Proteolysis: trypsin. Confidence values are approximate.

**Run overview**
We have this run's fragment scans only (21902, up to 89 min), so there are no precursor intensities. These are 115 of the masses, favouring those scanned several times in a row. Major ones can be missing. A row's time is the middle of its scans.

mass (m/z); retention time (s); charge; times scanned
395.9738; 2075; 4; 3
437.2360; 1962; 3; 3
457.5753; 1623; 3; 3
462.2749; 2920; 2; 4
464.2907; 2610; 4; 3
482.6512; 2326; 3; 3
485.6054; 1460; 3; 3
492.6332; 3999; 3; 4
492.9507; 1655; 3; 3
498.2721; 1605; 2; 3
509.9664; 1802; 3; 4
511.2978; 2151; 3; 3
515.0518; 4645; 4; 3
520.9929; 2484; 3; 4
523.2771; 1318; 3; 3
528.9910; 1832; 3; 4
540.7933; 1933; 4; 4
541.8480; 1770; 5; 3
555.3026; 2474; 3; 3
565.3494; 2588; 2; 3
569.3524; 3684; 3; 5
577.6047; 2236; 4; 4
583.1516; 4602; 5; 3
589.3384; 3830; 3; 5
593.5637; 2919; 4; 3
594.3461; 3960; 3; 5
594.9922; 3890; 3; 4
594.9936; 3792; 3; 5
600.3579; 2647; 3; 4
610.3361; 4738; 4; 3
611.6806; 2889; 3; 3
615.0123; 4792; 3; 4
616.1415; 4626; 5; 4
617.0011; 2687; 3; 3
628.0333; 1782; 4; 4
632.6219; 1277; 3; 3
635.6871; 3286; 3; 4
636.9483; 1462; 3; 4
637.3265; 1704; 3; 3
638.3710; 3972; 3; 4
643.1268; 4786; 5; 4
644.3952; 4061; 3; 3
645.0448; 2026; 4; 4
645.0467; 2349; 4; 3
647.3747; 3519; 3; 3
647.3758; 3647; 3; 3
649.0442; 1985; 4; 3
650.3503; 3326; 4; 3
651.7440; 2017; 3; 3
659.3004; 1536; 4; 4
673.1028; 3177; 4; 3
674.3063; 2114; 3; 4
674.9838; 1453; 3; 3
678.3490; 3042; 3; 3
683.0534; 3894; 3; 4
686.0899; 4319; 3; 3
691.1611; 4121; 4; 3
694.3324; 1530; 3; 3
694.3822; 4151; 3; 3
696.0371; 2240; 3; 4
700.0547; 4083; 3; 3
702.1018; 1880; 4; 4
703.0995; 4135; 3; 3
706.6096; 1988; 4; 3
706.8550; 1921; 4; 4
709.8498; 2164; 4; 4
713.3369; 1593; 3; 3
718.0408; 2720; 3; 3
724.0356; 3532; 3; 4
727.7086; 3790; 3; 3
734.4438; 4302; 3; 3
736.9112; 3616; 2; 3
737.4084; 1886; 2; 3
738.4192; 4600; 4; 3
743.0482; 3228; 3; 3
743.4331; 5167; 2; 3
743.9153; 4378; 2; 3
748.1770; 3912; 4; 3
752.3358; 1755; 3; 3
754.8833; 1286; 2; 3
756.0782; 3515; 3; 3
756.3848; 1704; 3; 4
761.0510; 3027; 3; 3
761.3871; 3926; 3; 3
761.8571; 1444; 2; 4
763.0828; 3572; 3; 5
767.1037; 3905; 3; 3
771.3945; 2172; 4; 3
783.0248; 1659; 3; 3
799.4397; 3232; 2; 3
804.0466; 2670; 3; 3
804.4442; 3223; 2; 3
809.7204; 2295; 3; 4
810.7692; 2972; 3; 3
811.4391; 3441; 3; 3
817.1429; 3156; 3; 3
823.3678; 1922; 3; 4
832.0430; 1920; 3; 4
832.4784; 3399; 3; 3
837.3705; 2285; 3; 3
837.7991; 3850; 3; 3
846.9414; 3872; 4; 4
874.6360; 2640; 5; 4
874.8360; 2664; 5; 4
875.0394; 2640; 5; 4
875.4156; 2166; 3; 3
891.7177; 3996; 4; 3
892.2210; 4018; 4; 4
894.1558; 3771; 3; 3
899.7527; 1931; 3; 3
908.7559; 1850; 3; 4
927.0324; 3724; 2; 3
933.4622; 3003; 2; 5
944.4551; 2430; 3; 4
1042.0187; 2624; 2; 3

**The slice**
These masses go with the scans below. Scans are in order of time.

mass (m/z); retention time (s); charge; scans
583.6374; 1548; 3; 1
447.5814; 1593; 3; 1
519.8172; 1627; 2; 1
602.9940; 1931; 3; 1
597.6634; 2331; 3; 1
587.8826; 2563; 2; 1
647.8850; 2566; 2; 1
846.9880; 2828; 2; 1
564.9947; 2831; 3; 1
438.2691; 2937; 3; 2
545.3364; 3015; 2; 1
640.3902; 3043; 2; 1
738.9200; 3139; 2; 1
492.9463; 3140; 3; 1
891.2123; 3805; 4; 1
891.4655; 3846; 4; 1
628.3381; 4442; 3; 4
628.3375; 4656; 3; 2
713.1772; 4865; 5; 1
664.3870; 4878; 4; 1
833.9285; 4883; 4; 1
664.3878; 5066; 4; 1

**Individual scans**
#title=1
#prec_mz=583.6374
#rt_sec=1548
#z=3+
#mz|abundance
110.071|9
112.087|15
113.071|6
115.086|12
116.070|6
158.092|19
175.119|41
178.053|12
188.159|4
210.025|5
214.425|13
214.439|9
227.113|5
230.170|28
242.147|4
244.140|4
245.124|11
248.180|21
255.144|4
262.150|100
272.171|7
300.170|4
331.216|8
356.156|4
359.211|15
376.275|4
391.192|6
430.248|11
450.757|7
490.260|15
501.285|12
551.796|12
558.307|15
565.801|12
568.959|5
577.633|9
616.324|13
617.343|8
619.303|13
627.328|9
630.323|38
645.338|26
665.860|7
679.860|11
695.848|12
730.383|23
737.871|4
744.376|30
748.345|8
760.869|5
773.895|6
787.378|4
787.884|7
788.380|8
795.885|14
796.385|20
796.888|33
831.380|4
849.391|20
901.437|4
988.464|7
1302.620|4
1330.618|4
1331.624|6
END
Ion assignments:
- imm R-NH3, 112.09
- y(1)-NH3, 158.09
- y(1), 175.12
- cleaved tag, 230.17
- y(2)-H2O, 244.14
- y(2)-NH3, 245.12
- y(2), 262.15
- a(1), 331.22
- b(1), 359.21
- y(3), 391.19
- b(2), 430.25
- b(7) 2+, 450.76
- y(4), 490.26
- b(3), 501.29
- b(4), 558.31
- b(9) 2+, 565.80
- parent-H2O 3+, 577.63
- a(5), 617.34
- y(5), 619.30
- b(5)-H2O, 627.33
- b(10) 2+, 630.32
- b(5), 645.34
- b(11) 2+, 679.86
- y(13) 2+, 695.85
- b(12) 2+, 744.38
- y(6), 748.35
- y(7)-H2O, 831.38
- y(7), 849.39
- y(8)-NH3, 988.46
- y(12)-NH3, 1302.62
Best match: [+229.1629]-EAAGSVRTEEVESR, firm

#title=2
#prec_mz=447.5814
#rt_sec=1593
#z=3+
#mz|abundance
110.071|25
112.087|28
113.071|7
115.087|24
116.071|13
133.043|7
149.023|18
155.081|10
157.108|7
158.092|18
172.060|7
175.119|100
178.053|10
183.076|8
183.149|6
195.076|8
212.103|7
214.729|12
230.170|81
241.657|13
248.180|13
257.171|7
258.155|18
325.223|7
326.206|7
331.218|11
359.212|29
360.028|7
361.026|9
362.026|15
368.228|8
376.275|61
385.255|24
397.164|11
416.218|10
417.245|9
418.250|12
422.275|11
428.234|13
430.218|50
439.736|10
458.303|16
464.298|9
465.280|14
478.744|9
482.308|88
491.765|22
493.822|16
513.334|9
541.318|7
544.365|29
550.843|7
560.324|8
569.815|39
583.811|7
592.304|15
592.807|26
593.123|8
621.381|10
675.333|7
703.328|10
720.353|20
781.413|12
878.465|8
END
Ion assignments: no ion series assigned
Best match: unassigned

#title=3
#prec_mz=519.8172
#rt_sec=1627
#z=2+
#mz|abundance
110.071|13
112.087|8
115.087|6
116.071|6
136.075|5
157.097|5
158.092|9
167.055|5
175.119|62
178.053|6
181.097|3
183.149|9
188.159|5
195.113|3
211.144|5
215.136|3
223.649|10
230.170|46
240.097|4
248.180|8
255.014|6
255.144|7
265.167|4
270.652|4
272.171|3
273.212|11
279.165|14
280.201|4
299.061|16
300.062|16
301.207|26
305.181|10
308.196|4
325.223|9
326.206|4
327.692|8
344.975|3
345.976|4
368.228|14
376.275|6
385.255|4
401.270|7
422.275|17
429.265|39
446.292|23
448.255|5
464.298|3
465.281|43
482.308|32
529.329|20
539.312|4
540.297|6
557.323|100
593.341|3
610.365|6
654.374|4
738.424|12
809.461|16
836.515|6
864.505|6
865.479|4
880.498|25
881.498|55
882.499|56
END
Ion assignments:
- imm R-NH3, 112.09
- y(1)-NH3, 158.09
- y(1), 175.12
- internal PI-CO, 183.15
- internal PP, 195.11
- internal PI, 211.14
- cleaved tag, 230.17
- a(1), 273.21
- b(1), 301.21
- internal PPI, 308.20
- y(3)-NH3, 368.23
- y(3), 385.26
- a(2), 401.27
- b(2), 429.27
- y(4)-H2O, 464.30
- y(4)-NH3, 465.28
- y(4), 482.31
- a(3), 529.33
- b(3)-H2O, 539.31
- b(3)-NH3, 540.30
- b(3), 557.32
- y(5)-NH3, 593.34
- y(5), 610.37
- b(4), 654.37
- y(6), 738.42
- a(6), 836.52
- b(6), 864.51
Best match: [+229.1629]-AQQPPIR, firm

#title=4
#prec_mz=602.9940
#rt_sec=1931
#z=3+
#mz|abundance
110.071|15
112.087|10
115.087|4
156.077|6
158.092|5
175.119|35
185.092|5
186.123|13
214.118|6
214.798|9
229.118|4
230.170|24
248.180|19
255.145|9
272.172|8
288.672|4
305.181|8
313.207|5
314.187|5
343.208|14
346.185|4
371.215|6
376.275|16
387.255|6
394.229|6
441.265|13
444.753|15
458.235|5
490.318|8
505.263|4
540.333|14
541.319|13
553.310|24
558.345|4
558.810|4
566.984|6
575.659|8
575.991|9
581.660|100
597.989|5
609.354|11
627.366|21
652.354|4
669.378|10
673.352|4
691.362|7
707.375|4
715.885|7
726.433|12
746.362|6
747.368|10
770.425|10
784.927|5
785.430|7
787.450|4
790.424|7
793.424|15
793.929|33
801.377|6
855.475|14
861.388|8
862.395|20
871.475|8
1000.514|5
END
Ion assignments:
- imm R-NH3, 112.09
- y(1)-NH3, 158.09
- y(1), 175.12
- cleaved tag, 230.17
- y(2)-H2O, 313.21
- y(3)-NH3, 371.22
- y(7) 2+, 394.23
- b(2)-CH4SO, 441.27
- y(8) 2+, 444.75
- b(2), 505.26
- b(3)-CH4SO, 540.33
- y(5)-NH3, 541.32
- y(5), 558.35
- y(10) 2+, 558.81
- parent-CH4SO 3+, 581.66
- b(4)-CH4SO, 627.37
- y(6)-NH3, 669.38
- b(4)-H2O, 673.35
- b(4), 691.36
- y(13)-NH3 2+, 707.38
- y(13) 2+, 715.89
- b(5)-CH4SO, 726.43
- y(7)-NH3, 770.43
- y(7), 787.45
- b(5), 790.42
- b(6)-CH4SO, 855.48
- y(8)-NH3, 871.48
- y(9)-NH3, 1000.51
Best match: [+229.1629]-M[+15.9949]QVSVETTQGLGRR, firm

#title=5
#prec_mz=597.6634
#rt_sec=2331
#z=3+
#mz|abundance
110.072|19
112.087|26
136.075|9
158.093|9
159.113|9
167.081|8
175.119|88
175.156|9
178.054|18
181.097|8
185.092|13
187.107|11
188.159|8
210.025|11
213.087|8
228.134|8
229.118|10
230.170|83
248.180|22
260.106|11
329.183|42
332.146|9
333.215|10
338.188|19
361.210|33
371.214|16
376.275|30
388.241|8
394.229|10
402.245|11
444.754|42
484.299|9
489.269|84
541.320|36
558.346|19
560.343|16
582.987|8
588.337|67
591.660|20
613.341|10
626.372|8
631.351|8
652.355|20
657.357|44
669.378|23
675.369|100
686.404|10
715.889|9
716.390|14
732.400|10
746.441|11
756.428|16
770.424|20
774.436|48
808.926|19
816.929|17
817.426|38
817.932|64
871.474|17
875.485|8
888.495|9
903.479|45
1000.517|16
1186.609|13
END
Compared with scan 4, the neutral mass is about 15.99 Da lighter. Shared peaks include that scan's y(1), y(5), y(7) 2+, y(8) 2+ and y(13) 2+. Moved by the same mass: scan 4's b(2) to 489.27, b(4) to 675.37, b(5) to 774.44.
Ion assignments:
- imm R-NH3, 112.09
- y(1)-NH3, 158.09
- internal VS-CO, 159.11
- y(1), 175.12
- internal VS, 187.11
- internal QV, 228.13
- internal VE, 229.12
- cleaved tag, 230.17
- internal ETT, 332.15
- a(1), 333.22
- b(1), 361.21
- y(3)-NH3, 371.21
- y(3), 388.24
- y(7) 2+, 394.23
- y(8) 2+, 444.75
- y(4)-NH3, 484.30
- b(2), 489.27
- y(5)-NH3, 541.32
- y(5), 558.35
- a(3), 560.34
- b(3), 588.34
- parent-H2O 3+, 591.66
- b(4)-H2O, 657.36
- y(6)-NH3, 669.38
- b(4), 675.37
- y(6), 686.40
- y(13) 2+, 715.89
- y(13) 2+ M+1, 716.39
- a(5), 746.44
- b(5)-H2O, 756.43
- y(7)-NH3, 770.42
- b(5), 774.44
- y(8)-NH3, 871.47
- a(6), 875.49
- y(8), 888.50
- b(6), 903.48
- y(9)-NH3, 1000.52
- y(11)-NH3, 1186.61
Best match: [+229.1629]-MQVSVETTQGLGRR, firm

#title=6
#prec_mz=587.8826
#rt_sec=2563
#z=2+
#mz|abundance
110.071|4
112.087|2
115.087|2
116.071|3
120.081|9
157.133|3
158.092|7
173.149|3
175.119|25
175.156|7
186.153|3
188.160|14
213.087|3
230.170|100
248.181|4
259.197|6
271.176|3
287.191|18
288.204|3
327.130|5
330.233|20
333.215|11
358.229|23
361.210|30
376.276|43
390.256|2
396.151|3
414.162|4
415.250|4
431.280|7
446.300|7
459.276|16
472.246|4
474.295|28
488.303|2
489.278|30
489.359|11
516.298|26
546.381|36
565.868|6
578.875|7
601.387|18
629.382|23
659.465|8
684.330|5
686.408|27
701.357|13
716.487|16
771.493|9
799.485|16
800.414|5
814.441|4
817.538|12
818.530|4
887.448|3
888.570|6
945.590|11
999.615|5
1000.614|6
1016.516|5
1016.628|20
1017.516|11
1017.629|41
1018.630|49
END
Ion assignments:
- cleaved tag, 230.17
- a(1), 259.20
- b(1), 287.19
- y(4) 2+, 330.23
- b(2), 358.23
- y(1), 376.28
- a(3), 431.28
- b(3), 459.28
- a(4), 488.30
- y(2), 489.36
- b(4), 516.30
- y(3), 546.38
- parent-H2O 2+, 578.88
- a(5), 601.39
- b(5), 629.38
- y(4), 659.47
- b(6), 686.41
- y(5), 716.49
- a(7), 771.49
- b(7), 799.49
- y(6), 817.54
- y(7), 888.57
Best match: [+229.1629]-GATGLGLK[+229.1629], firm

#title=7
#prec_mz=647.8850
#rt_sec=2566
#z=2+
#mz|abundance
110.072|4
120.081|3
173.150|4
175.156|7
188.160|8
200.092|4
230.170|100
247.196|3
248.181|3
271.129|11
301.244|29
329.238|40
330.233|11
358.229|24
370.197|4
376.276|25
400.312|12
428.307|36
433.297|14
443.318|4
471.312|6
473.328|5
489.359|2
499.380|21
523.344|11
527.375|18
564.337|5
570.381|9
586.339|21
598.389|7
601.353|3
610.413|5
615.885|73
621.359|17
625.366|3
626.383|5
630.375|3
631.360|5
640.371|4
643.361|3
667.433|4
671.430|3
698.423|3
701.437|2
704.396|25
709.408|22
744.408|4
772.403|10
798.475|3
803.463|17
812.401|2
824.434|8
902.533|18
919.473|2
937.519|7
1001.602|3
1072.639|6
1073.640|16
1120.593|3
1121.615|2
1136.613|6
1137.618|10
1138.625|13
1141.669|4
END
Ion assignments:
- cleaved tag, 230.17
- a(1), 301.24
- b(1), 329.24
- y(1), 376.28
- a(2), 400.31
- b(2), 428.31
- y(2), 433.30
- a(3), 499.38
- b(3), 527.38
- y(3), 564.34
- b(4)-CH4SO, 610.41
- parent-CH4SO 2+, 615.89
- y(4), 621.36
- b(5)-CH4SO, 667.43
- y(5)-CH4SO, 704.40
- b(6)-CH4SO, 798.48
- y(6)-CH4SO, 803.46
- y(7)-CH4SO, 902.53
Best match: [+229.1629]-VVVM[+15.9949]GMGK[+229.1629], firm
Probably mixed in: [+229.1629]-QIDGEFK[+229.1629] [z=2] - b(2) 471.31, y(2) 523.34, b(3) 586.34, b(4) 643.36, y(4) 709.41, b(5) 772.40, y(5) 824.43, b(6) 919.47, y(6) 937.52

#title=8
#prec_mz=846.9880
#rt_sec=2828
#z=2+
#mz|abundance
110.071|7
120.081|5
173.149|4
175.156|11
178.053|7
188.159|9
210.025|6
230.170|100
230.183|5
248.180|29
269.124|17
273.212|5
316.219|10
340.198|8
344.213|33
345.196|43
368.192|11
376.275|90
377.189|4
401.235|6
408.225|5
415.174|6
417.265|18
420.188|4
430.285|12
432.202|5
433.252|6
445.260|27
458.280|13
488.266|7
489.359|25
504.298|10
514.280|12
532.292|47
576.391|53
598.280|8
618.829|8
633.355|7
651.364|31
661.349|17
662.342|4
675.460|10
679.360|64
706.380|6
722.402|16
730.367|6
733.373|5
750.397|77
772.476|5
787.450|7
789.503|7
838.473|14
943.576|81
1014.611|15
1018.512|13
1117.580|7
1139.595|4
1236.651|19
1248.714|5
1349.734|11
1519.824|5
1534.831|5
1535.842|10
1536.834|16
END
Ion assignments:
- imm F, 120.08
- cleaved tag, 230.17
- internal PGN, 269.12
- a(1), 316.22
- b(1), 344.21
- internal PGNV, 368.19
- y(1), 376.28
- a(2), 417.27
- b(2), 445.26
- y(2), 489.36
- a(3), 504.30
- b(3)-H2O, 514.28
- b(3), 532.29
- y(3), 576.39
- a(4), 651.36
- b(4)-H2O, 661.35
- y(4), 675.46
- b(4), 679.36
- a(5), 722.40
- b(5)-NH3, 733.37
- b(5), 750.40
- y(5)-NH3, 772.48
- y(5), 789.50
- parent-NH3 2+, 838.47
- y(7), 943.58
- y(8), 1014.61
- b(8), 1018.51
- b(9), 1117.58
- y(10), 1248.71
Best match: [+229.1629]-NTSFAPGNVSIK[+229.1629], firm
Probably mixed in: [+229.1629]-DIPPNVVAAGVPC[+57.0215]R [z=2] - y(3) 432.20, b(2) 458.28, y(7) 730.37, y(11) 1139.60, y(12) 1236.65, y(13) 1349.73

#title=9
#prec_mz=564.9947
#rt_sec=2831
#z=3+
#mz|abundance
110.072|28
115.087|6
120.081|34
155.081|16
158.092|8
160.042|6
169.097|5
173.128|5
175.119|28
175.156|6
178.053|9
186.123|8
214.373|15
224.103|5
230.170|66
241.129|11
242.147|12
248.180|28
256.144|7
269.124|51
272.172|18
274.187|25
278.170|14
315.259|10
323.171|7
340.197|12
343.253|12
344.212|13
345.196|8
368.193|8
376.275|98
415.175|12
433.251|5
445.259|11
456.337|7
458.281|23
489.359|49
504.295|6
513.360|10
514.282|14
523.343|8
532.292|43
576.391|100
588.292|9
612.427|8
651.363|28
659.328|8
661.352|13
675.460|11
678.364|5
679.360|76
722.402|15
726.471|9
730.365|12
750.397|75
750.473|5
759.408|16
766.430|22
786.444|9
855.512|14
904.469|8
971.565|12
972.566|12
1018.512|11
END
The same neutral mass as scan 8, in a different charge state and at about the same time. Recurring here: scan 8's b(3), b(4), b(5), b(8), y(1), y(2), y(3) and y(4).
Ion assignments:
- imm F, 120.08
- internal PG, 155.08
- internal AP, 169.10
- cleaved tag, 230.17
- internal PGN, 269.12
- b(1), 344.21
- internal PGNV, 368.19
- y(1), 376.28
- b(2), 445.26
- y(2), 489.36
- a(3), 504.30
- b(3)-H2O, 514.28
- b(3), 532.29
- y(3), 576.39
- a(4), 651.36
- b(4)-H2O, 661.35
- y(4), 675.46
- b(4), 679.36
- a(5), 722.40
- b(5), 750.40
- b(7), 904.47
- b(8), 1018.51
Best match: [+229.1629]-NTSFAPGNVSIK[+229.1629], firm
Probably mixed in: [+229.1629]-LLGVNEVR [z=2] - y(1) 175.12, y(2) 274.19, b(2) 456.34, b(3) 513.36, b(4) 612.43, b(5) 726.47, y(7) 786.44, b(6) 855.51

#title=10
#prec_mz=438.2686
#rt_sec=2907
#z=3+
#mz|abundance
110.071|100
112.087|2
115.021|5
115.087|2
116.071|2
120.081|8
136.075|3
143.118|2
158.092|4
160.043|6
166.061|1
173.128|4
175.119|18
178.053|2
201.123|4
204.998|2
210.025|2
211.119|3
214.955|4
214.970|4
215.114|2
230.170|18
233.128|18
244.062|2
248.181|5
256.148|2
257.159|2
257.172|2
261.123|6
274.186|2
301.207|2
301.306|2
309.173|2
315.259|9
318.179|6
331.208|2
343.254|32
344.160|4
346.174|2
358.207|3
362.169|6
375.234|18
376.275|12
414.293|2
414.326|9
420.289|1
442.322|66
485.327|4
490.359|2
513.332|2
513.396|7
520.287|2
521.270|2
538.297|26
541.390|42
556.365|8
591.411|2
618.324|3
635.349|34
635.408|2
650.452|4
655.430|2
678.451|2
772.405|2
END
Ion assignments:
- imm H, 110.07
- imm R-NH3, 112.09
- imm Y, 136.08
- y(1)-NH3, 158.09
- internal TV-CO, 173.13
- y(1), 175.12
- internal TV, 201.12
- cleaved tag, 230.17
- internal PY-CO, 233.13
- y(2)-NH3, 257.16
- internal PY, 261.12
- y(2), 274.19
- y(5)-H2O 2+, 309.17
- a(1), 315.26
- y(5) 2+, 318.18
- b(1), 343.25
- internal PYT-H2O, 344.16
- y(3)-NH3, 358.21
- internal PYT, 362.17
- y(3), 375.23
- a(2), 414.33
- b(2), 442.32
- a(3), 513.40
- y(4)-H2O, 520.29
- y(4)-NH3, 521.27
- y(4), 538.30
- b(3), 541.39
- y(5)-NH3, 618.32
- y(5), 635.35
- a(4), 650.45
- b(4), 678.45
- y(6), 772.41
Best match: [+229.1629]-LVVHPYTVR, firm

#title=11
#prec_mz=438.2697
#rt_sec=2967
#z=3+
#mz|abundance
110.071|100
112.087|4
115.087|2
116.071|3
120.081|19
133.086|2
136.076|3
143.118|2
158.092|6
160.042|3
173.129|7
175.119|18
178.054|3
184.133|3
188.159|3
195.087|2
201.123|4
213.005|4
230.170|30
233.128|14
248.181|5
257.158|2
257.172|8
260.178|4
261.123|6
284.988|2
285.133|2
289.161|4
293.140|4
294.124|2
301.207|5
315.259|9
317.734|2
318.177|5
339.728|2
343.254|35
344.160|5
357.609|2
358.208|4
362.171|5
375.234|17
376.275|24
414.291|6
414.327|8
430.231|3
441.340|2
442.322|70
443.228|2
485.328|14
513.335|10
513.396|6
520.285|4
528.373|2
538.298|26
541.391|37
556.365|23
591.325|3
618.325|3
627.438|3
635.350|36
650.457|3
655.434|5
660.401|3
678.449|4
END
Same precursor as scan 10. The peaks in common include scan 10's b(2), b(3), b(4), y(1), y(3), y(4), y(5) and y(5) 2+.
Ion assignments:
- imm H, 110.07
- imm R-NH3, 112.09
- imm Y, 136.08
- y(1)-NH3, 158.09
- internal TV-CO, 173.13
- y(1), 175.12
- internal TV, 201.12
- cleaved tag, 230.17
- internal PY-CO, 233.13
- y(2)-NH3, 257.16
- internal PY, 261.12
- a(1), 315.26
- y(5) 2+, 318.18
- b(4) 2+, 339.73
- b(1), 343.25
- internal PYT-H2O, 344.16
- y(3)-NH3, 358.21
- internal PYT, 362.17
- y(3), 375.23
- a(2), 414.33
- b(2), 442.32
- a(3), 513.40
- y(4)-H2O, 520.29
- y(4), 538.30
- b(3), 541.39
- y(5)-NH3, 618.33
- y(5), 635.35
- a(4), 650.46
- b(4), 678.45
Best match: [+229.1629]-LVVHPYTVR, firm
Probably mixed in: [+229.1629]-AIAAVFHK[+229.1629] [z=3] - y(1) 376.28, b(2) 414.29, b(3) 485.33, y(2) 513.34, b(4) 556.37, b(5) 655.43, y(3) 660.40

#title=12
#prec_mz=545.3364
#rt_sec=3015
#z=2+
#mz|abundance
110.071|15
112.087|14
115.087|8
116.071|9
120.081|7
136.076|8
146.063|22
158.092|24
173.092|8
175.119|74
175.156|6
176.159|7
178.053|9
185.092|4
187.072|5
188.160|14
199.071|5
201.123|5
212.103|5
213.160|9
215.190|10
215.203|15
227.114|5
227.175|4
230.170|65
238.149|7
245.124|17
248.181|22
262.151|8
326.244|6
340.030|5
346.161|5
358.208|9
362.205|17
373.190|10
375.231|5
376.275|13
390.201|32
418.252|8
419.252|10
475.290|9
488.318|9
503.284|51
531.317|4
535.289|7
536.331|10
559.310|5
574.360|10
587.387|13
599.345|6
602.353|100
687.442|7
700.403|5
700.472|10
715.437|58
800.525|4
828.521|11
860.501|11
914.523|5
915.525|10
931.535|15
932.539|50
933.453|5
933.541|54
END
Ion assignments:
- imm R-NH3, 112.09
- y(1)-NH3, 158.09
- y(1), 175.12
- internal LS, 201.12
- internal LV, 213.16
- internal IL, 227.18
- cleaved tag, 230.17
- y(2)-NH3, 245.12
- y(2), 262.15
- internal LVI, 326.24
- y(3)-NH3, 358.21
- a(1), 362.21
- y(3), 375.23
- b(1), 390.20
- a(2), 475.29
- y(4), 488.32
- b(2), 503.28
- parent-H2O 2+, 536.33
- a(3), 574.36
- y(5), 587.39
- b(3), 602.35
- a(4), 687.44
- y(6), 700.47
- b(4), 715.44
- a(5), 800.53
- b(5), 828.52
Best match: [+229.1629]-C[+57.0215]LVILSR, firm

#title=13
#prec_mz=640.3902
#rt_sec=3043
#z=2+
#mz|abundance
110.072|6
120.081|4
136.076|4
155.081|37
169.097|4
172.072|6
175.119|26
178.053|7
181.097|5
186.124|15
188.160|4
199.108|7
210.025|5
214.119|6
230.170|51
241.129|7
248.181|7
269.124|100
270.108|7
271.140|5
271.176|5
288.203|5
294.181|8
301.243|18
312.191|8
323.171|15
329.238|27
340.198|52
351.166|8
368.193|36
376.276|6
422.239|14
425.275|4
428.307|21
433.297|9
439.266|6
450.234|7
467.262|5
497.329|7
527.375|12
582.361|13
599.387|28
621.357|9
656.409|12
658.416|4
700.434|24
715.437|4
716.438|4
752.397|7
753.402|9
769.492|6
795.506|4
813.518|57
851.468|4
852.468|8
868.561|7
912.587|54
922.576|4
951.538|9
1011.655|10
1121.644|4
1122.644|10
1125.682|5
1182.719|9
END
Ion assignments:
- cleaved tag, 230.17
- a(1), 301.24
- b(1), 329.24
- y(5)-NH3 2+, 368.19
- y(1), 376.28
- b(2), 428.31
- y(2), 433.30
- y(7)-NH3 2+, 467.26
- b(3), 527.38
- y(4), 621.36
- b(4), 658.42
- b(5), 715.44
- b(5) M+1, 716.44
- y(5), 752.40
- y(5) M+1, 753.40
- y(6), 851.47
- y(6) M+1, 852.47
Best match: [+229.1629]-VVVMGMGK[+229.1629] at M+1, firm

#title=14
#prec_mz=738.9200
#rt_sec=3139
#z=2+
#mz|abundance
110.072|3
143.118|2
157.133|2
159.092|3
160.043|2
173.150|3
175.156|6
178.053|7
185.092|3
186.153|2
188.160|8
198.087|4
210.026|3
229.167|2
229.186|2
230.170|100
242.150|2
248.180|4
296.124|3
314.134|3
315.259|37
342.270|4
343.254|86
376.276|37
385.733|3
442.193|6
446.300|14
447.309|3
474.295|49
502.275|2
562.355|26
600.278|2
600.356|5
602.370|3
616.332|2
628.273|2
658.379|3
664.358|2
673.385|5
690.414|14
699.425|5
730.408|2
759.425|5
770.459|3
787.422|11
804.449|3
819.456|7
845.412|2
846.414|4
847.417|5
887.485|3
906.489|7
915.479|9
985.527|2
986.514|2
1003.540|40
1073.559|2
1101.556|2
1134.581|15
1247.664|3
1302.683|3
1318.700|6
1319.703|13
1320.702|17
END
Ion assignments:
- imm W, 159.09
- internal PS, 185.09
- cleaved tag, 230.17
- internal PSE-H2O, 296.12
- internal PSE, 314.13
- a(1), 315.26
- b(1), 343.25
- y(1), 376.28
- internal PSEQ, 442.19
- a(2), 446.30
- b(2), 474.30
- y(6) 2+, 502.28
- y(2), 562.36
- internal PSEQW, 628.27
- b(4), 658.38
- y(3)-NH3, 673.39
- y(3), 690.41
- parent-NH3 2+, 730.41
- a(5), 759.43
- b(5), 787.42
- y(4), 819.46
- a(6), 887.49
- y(5), 906.49
- b(6), 915.48
- y(6)-H2O, 985.53
- y(6)-NH3, 986.51
- y(6), 1003.54
- a(7), 1073.56
- b(7), 1101.56
- y(7), 1134.58
Best match: [+229.1629]-LMPSEQWK[+229.1629], firm

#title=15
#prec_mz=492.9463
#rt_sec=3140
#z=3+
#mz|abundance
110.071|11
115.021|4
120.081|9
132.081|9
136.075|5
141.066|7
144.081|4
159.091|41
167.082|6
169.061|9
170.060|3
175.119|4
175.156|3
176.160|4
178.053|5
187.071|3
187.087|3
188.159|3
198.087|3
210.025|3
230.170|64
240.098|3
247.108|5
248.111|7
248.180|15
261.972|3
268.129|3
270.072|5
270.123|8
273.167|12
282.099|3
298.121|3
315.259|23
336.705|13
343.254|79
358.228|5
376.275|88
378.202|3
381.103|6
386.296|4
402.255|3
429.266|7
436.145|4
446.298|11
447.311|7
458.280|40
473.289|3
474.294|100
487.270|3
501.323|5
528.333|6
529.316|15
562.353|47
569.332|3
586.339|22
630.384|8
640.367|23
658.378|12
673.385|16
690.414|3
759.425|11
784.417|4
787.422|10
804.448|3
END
The same neutral mass as scan 14, at another charge and at about the same time. Recurring here: that scan's b(1), b(2), b(4), b(5), y(1), y(2) and y(3).
Ion assignments:
- imm W, 159.09
- cleaved tag, 230.17
- y(2)-NH3 2+, 273.17
- a(1), 315.26
- b(1), 343.25
- y(1), 376.28
- a(2), 446.30
- b(2), 474.29
- parent-NH3 3+, 487.27
- y(2), 562.35
- a(4), 630.38
- b(4)-H2O, 640.37
- b(4), 658.38
- y(3)-NH3, 673.39
- y(3), 690.41
- a(5), 759.43
- b(5), 787.42
Best match: [+229.1629]-LMPSEQWK[+229.1629], firm

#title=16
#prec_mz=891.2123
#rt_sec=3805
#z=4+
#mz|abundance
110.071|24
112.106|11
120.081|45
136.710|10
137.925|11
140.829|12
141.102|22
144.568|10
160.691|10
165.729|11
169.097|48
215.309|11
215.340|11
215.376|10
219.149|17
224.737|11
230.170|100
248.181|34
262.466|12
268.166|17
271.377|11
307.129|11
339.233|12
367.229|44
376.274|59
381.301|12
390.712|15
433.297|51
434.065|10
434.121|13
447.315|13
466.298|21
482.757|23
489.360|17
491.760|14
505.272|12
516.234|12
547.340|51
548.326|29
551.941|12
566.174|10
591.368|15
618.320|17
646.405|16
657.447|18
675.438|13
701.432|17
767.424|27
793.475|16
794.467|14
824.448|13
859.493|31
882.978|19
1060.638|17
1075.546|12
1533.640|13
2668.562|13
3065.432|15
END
Ion assignments:
- imm H, 110.07
- imm F, 120.08
- cleaved tag, 230.17
- internal VPA, 268.17
- a(1), 339.23
- b(1), 367.23
- y(1), 376.27
- y(2), 433.30
- b(8)-H2O 2+, 482.76
- b(8) 2+, 491.76
- y(3), 547.34
- y(4), 646.41
- b(5), 767.42
- y(5), 793.48
- b(6), 824.45
- y(8), 1060.64
Best match: [+229.1629]-HTAIDGGTFQNEITDRNVM[+15.9949]GVPAVFVNGK[+229.1629], good

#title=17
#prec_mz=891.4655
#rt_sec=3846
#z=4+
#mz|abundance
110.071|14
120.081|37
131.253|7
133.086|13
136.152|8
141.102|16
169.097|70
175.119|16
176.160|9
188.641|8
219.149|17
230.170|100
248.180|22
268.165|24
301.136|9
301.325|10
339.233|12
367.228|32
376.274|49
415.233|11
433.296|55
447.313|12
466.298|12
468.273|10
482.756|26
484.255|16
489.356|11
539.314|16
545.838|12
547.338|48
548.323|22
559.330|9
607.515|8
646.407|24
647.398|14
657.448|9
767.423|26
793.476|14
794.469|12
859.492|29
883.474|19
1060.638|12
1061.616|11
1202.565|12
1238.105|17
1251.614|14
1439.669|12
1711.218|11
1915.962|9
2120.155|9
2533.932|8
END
Ion assignments:
- imm H, 110.07
- imm F, 120.08
- y(1) 2+, 188.64
- cleaved tag, 230.17
- internal VPA, 268.17
- a(1), 339.23
- b(1), 367.23
- y(1), 376.27
- internal PAVF, 415.23
- y(2), 433.30
- b(2), 468.27
- b(8)-H2O 2+, 482.76
- b(3), 539.31
- y(3), 548.32
- b(5), 767.42
- y(8), 1061.62
- b(21) 2+, 1251.61
Best match: [+229.1629]-HTAIDGGTFQNEITDRNVM[+15.9949]GVPAVFVN[+0.9840]GK[+229.1629], tentative; alternatively [+229.1629]-HTAIDGGTFQN[+0.9840]EITDRNVM[+15.9949]GVPAVFVNGK[+229.1629], speculative; alternatively [+229.1629]-HTAIDGGTFQNEITDRN[+0.9840]VM[+15.9949]GVPAVFVNGK[+229.1629], speculative; alternatively [+229.1629]-HTAIDGGTFQNEITDRNVM[+15.9949]GVPAVFVNGK[+229.1629] at M+1, speculative

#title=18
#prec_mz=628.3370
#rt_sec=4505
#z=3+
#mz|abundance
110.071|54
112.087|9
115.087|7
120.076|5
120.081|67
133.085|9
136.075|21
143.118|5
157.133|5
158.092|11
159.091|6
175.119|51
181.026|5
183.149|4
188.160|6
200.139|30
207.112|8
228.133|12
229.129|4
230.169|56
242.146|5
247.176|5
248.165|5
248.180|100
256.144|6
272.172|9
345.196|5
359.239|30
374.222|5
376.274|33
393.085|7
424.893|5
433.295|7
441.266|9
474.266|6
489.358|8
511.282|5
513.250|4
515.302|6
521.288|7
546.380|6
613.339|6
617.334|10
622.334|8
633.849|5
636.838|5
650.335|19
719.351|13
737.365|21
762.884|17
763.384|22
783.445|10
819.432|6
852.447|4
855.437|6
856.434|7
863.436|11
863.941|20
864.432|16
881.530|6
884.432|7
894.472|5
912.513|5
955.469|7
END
Ion assignments:
- imm R-NH3, 112.09
- imm F, 120.08
- y(1)-NH3, 158.09
- y(1), 175.12
- y(2)-NH3, 229.13
- cleaved tag, 230.17
- y(3), 359.24
- b(2), 374.22
- y(4), 474.27
- b(3), 521.29
- y(5)-NH3, 613.34
- y(11) 2+, 617.33
- parent-H2O 3+, 622.33
- b(4), 650.34
- b(5)-H2O, 719.35
- b(5), 737.37
- b(12) 2+, 762.88
- b(12) 2+ M+1, 763.38
- y(7)-NH3, 783.45
- b(13) 2+, 819.43
- a(6), 856.43
- b(6), 884.43
- b(7), 955.47
Best match: [+229.1629]-GSFESFAQAVRDIAR, firm

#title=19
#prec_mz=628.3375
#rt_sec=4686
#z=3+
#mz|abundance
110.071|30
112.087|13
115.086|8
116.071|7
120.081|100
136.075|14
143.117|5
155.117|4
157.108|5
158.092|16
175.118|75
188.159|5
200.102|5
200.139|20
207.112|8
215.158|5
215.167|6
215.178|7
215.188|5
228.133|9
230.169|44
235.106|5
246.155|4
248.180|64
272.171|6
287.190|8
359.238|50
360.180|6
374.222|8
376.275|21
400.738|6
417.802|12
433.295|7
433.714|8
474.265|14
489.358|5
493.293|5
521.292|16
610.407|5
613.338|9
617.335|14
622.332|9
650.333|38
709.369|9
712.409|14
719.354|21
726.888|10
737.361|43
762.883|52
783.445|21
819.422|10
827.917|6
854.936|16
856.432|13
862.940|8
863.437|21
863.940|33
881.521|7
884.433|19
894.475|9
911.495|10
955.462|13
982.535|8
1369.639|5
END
The same precursor as scan 18, but 3 min later. Shared peaks include that scan's b(6), b(7), b(12) 2+, b(13) 2+, y(1), y(3), y(4) and y(11) 2+.
Ion assignments:
- imm R-NH3, 112.09
- imm F, 120.08
- y(1)-H2O, 157.11
- y(1)-NH3, 158.09
- y(1), 175.12
- internal AQ, 200.10
- internal SF-CO, 207.11
- cleaved tag, 230.17
- internal SF, 235.11
- y(2), 246.16
- b(1), 287.19
- y(3), 359.24
- b(2), 374.22
- y(7) 2+, 400.74
- y(4), 474.27
- a(3), 493.29
- b(3), 521.29
- y(5)-NH3, 613.34
- y(11) 2+, 617.34
- parent-H2O 3+, 622.33
- b(4), 650.33
- a(5), 709.37
- y(6)-NH3, 712.41
- b(5)-H2O, 719.35
- b(5), 737.36
- b(12) 2+, 762.88
- y(7)-NH3, 783.45
- b(13) 2+, 819.42
- b(14) 2+, 854.94
- a(6), 856.43
- b(6), 884.43
- y(8)-NH3, 911.50
- b(7), 955.46
- y(9)-NH3, 982.54
Best match: [+229.1629]-GSFESFAQAVRDIAR, firm

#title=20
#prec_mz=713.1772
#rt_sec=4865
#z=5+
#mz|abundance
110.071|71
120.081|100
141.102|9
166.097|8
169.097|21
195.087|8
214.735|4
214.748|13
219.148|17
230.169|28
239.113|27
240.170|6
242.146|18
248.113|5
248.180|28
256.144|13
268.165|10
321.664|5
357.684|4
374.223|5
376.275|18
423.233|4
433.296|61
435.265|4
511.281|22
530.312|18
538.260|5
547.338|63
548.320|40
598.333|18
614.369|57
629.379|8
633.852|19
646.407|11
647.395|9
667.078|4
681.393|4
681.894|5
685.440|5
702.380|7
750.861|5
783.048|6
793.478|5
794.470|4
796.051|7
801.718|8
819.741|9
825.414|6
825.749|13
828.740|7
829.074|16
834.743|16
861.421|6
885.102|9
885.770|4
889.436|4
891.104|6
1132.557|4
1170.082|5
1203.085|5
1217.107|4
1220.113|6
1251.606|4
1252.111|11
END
The same neutral mass as scan 16, in a different charge state, but 18 min later. Shared peaks include scan 16's y(1), y(2), y(3), y(4) and y(5).
Ion assignments:
- imm H, 110.07
- imm F, 120.08
- internal PA-CO, 141.10
- internal PA, 169.10
- cleaved tag, 230.17
- internal VPA, 268.17
- y(1), 376.28
- y(2), 433.30
- y(3)-NH3, 530.31
- y(3), 547.34
- y(4)-NH3, 629.38
- y(4), 646.41
- b(12) 2+, 750.86
- y(5), 793.48
- b(20) 3+, 801.72
- b(21) 3+, 834.74
- b(21) 2+, 1251.61
- b(21) 2+ M+1, 1252.11
Best match: [+229.1629]-HTAIDGGTFQNEITDRNVM[+15.9949]GVPAVFVNGK[+229.1629], good

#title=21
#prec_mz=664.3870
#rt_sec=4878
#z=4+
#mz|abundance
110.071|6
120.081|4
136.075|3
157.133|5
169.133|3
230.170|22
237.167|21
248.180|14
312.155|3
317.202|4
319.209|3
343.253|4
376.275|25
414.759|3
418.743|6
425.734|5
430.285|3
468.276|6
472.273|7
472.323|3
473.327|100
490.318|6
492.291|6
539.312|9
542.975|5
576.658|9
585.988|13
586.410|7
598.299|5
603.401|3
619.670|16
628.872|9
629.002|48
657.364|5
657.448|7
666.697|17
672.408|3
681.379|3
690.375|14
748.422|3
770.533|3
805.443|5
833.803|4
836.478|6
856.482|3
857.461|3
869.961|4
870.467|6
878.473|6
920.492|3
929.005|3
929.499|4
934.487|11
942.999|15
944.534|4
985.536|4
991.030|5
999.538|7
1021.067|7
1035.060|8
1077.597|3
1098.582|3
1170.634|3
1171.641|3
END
Ion assignments:
- cleaved tag, 230.17
- y(2) 2+, 237.17
- b(1), 317.20
- y(1), 376.28
- b(5) 2+, 414.76
- b(2), 430.29
- b(6) 2+, 472.27
- y(2), 473.33
- b(12) 3+, 542.98
- b(13) 3+, 585.99
- y(3), 586.41
- b(14) 3+, 629.00
- y(4), 657.45
- b(15) 3+, 666.70
- b(4), 672.41
- b(16) 3+, 690.38
- b(11)-NH3 2+, 748.42
- y(5), 770.53
- b(12)-NH3 2+, 805.44
- b(13)-NH3 2+, 869.96
- b(13)-NH3 2+ M+1, 870.47
- b(13) 2+, 878.47
- b(14)-NH3 2+, 934.49
- b(14) 2+, 943.00
- b(15)-NH3 2+, 991.03
- b(15) 2+, 999.54
- b(16) 2+, 1035.06
Best match: [+229.1629]-SILERDVRINSNEELALPK[+229.1629], firm

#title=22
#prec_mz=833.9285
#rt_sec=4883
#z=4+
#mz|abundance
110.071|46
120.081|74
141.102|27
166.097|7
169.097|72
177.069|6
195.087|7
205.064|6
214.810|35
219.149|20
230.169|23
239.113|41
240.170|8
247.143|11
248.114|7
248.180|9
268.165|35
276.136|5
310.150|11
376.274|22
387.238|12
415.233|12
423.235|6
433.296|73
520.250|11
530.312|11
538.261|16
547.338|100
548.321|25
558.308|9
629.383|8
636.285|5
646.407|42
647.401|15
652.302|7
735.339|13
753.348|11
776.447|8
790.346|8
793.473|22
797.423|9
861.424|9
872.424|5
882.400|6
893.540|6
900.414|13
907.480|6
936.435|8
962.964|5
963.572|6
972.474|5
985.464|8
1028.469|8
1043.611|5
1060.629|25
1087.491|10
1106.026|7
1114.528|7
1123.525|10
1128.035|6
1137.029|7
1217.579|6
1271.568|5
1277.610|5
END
Against scan 16, the neutral mass is about 229.14 Da lighter. Recurring here: that scan's y(1), y(2), y(3), y(4), y(5) and y(8).
Ion assignments:
- imm H, 110.07
- imm F, 120.08
- internal PA-CO, 141.10
- internal PA, 169.10
- internal M[+15.9949]G-CO, 177.07
- internal M[+15.9949]G, 205.06
- internal VF-CO, 219.15
- cleaved tag, 230.17
- b(2), 239.11
- internal VF, 247.14
- internal VPA, 268.17
- internal FQ, 276.14
- b(3), 310.15
- y(1), 376.27
- internal PAVF, 415.23
- b(4), 423.24
- y(2), 433.30
- b(5)-H2O, 520.25
- y(3)-NH3, 530.31
- b(5), 538.26
- y(3), 547.34
- y(4)-NH3, 629.38
- b(12) 2+, 636.29
- y(4), 646.41
- b(7), 652.30
- b(8)-H2O, 735.34
- b(8), 753.35
- y(5)-NH3, 776.45
- y(5), 793.47
- a(9), 872.42
- b(9)-H2O, 882.40
- b(9), 900.41
- y(7), 963.57
- b(18) 2+, 985.46
- b(10), 1028.47
- y(8)-NH3, 1043.61
- y(8), 1060.63
- b(20) 2+, 1087.49
- b(21)-H2O 2+, 1128.04
- b(21) 2+, 1137.03
- b(12), 1271.57
Best match: HTAIDGGTFQNEITDRNVM[+15.9949]GVPAVFVNGK[+229.1629], firm

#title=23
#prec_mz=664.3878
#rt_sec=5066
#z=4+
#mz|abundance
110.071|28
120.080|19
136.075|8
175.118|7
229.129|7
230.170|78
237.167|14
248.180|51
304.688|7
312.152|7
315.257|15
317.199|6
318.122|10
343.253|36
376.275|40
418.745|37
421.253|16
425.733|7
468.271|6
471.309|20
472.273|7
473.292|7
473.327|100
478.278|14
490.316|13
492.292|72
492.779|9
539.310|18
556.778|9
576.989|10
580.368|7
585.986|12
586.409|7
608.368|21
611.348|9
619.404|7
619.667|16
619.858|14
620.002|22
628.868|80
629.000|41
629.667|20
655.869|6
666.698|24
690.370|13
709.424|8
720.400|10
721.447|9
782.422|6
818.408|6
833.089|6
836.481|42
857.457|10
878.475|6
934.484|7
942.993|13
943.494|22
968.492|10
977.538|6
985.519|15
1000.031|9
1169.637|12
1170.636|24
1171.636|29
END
The same precursor as scan 21, but 3 min later. The peaks in common include scan 21's b(14) 2+, b(14) 3+, b(15) 3+, b(16) 3+, y(1), y(2), y(2) 2+ and y(3).
Ion assignments:
- cleaved tag, 230.17
- y(2) 2+, 237.17
- b(1), 317.20
- y(1), 376.28
- b(6) 2+, 472.27
- y(2), 473.33
- b(13) 3+, 585.99
- y(3), 586.41
- b(14) 3+, 629.00
- b(15) 3+, 666.70
- b(16) 3+, 690.37
- y(11)-NH3 2+, 720.40
- b(13) 2+, 878.48
- b(14)-NH3 2+, 934.48
- b(14) 2+, 942.99
- b(14) 2+ M+1, 943.49
Best match: [+229.1629]-SILERDVRINSNEELALPK[+229.1629], good

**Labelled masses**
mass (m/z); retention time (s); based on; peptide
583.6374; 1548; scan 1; [+229.1629]-EAAGSVRTEEVESR
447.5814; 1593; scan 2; no label
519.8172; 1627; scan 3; [+229.1629]-AQQPPIR
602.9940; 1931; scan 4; [+229.1629]-M[+15.9949]QVSVETTQGLGRR
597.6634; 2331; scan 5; [+229.1629]-MQVSVETTQGLGRR
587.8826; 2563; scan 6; [+229.1629]-GATGLGLK[+229.1629]
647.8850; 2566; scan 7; [+229.1629]-VVVM[+15.9949]GMGK[+229.1629]
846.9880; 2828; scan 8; [+229.1629]-NTSFAPGNVSIK[+229.1629]
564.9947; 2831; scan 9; [+229.1629]-NTSFAPGNVSIK[+229.1629]
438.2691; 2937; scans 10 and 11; [+229.1629]-LVVHPYTVR
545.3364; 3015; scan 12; [+229.1629]-C[+57.0215]LVILSR
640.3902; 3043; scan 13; [+229.1629]-VVVMGMGK[+229.1629] at M+1
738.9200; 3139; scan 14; [+229.1629]-LMPSEQWK[+229.1629]
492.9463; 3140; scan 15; [+229.1629]-LMPSEQWK[+229.1629]
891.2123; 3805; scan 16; [+229.1629]-HTAIDGGTFQNEITDRNVM[+15.9949]GVPAVFVNGK[+229.1629]
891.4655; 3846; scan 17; [+229.1629]-HTAIDGGTFQNEITDRNVM[+15.9949]GVPAVFVN[+0.9840]GK[+229.1629] (uncertain)
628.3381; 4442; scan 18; [+229.1629]-GSFESFAQAVRDIAR
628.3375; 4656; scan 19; [+229.1629]-GSFESFAQAVRDIAR
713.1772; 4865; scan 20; [+229.1629]-HTAIDGGTFQNEITDRNVM[+15.9949]GVPAVFVNGK[+229.1629]
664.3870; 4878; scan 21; [+229.1629]-SILERDVRINSNEELALPK[+229.1629]
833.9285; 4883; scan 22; HTAIDGGTFQNEITDRNVM[+15.9949]GVPAVFVNGK[+229.1629]
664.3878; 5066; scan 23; [+229.1629]-SILERDVRINSNEELALPK[+229.1629]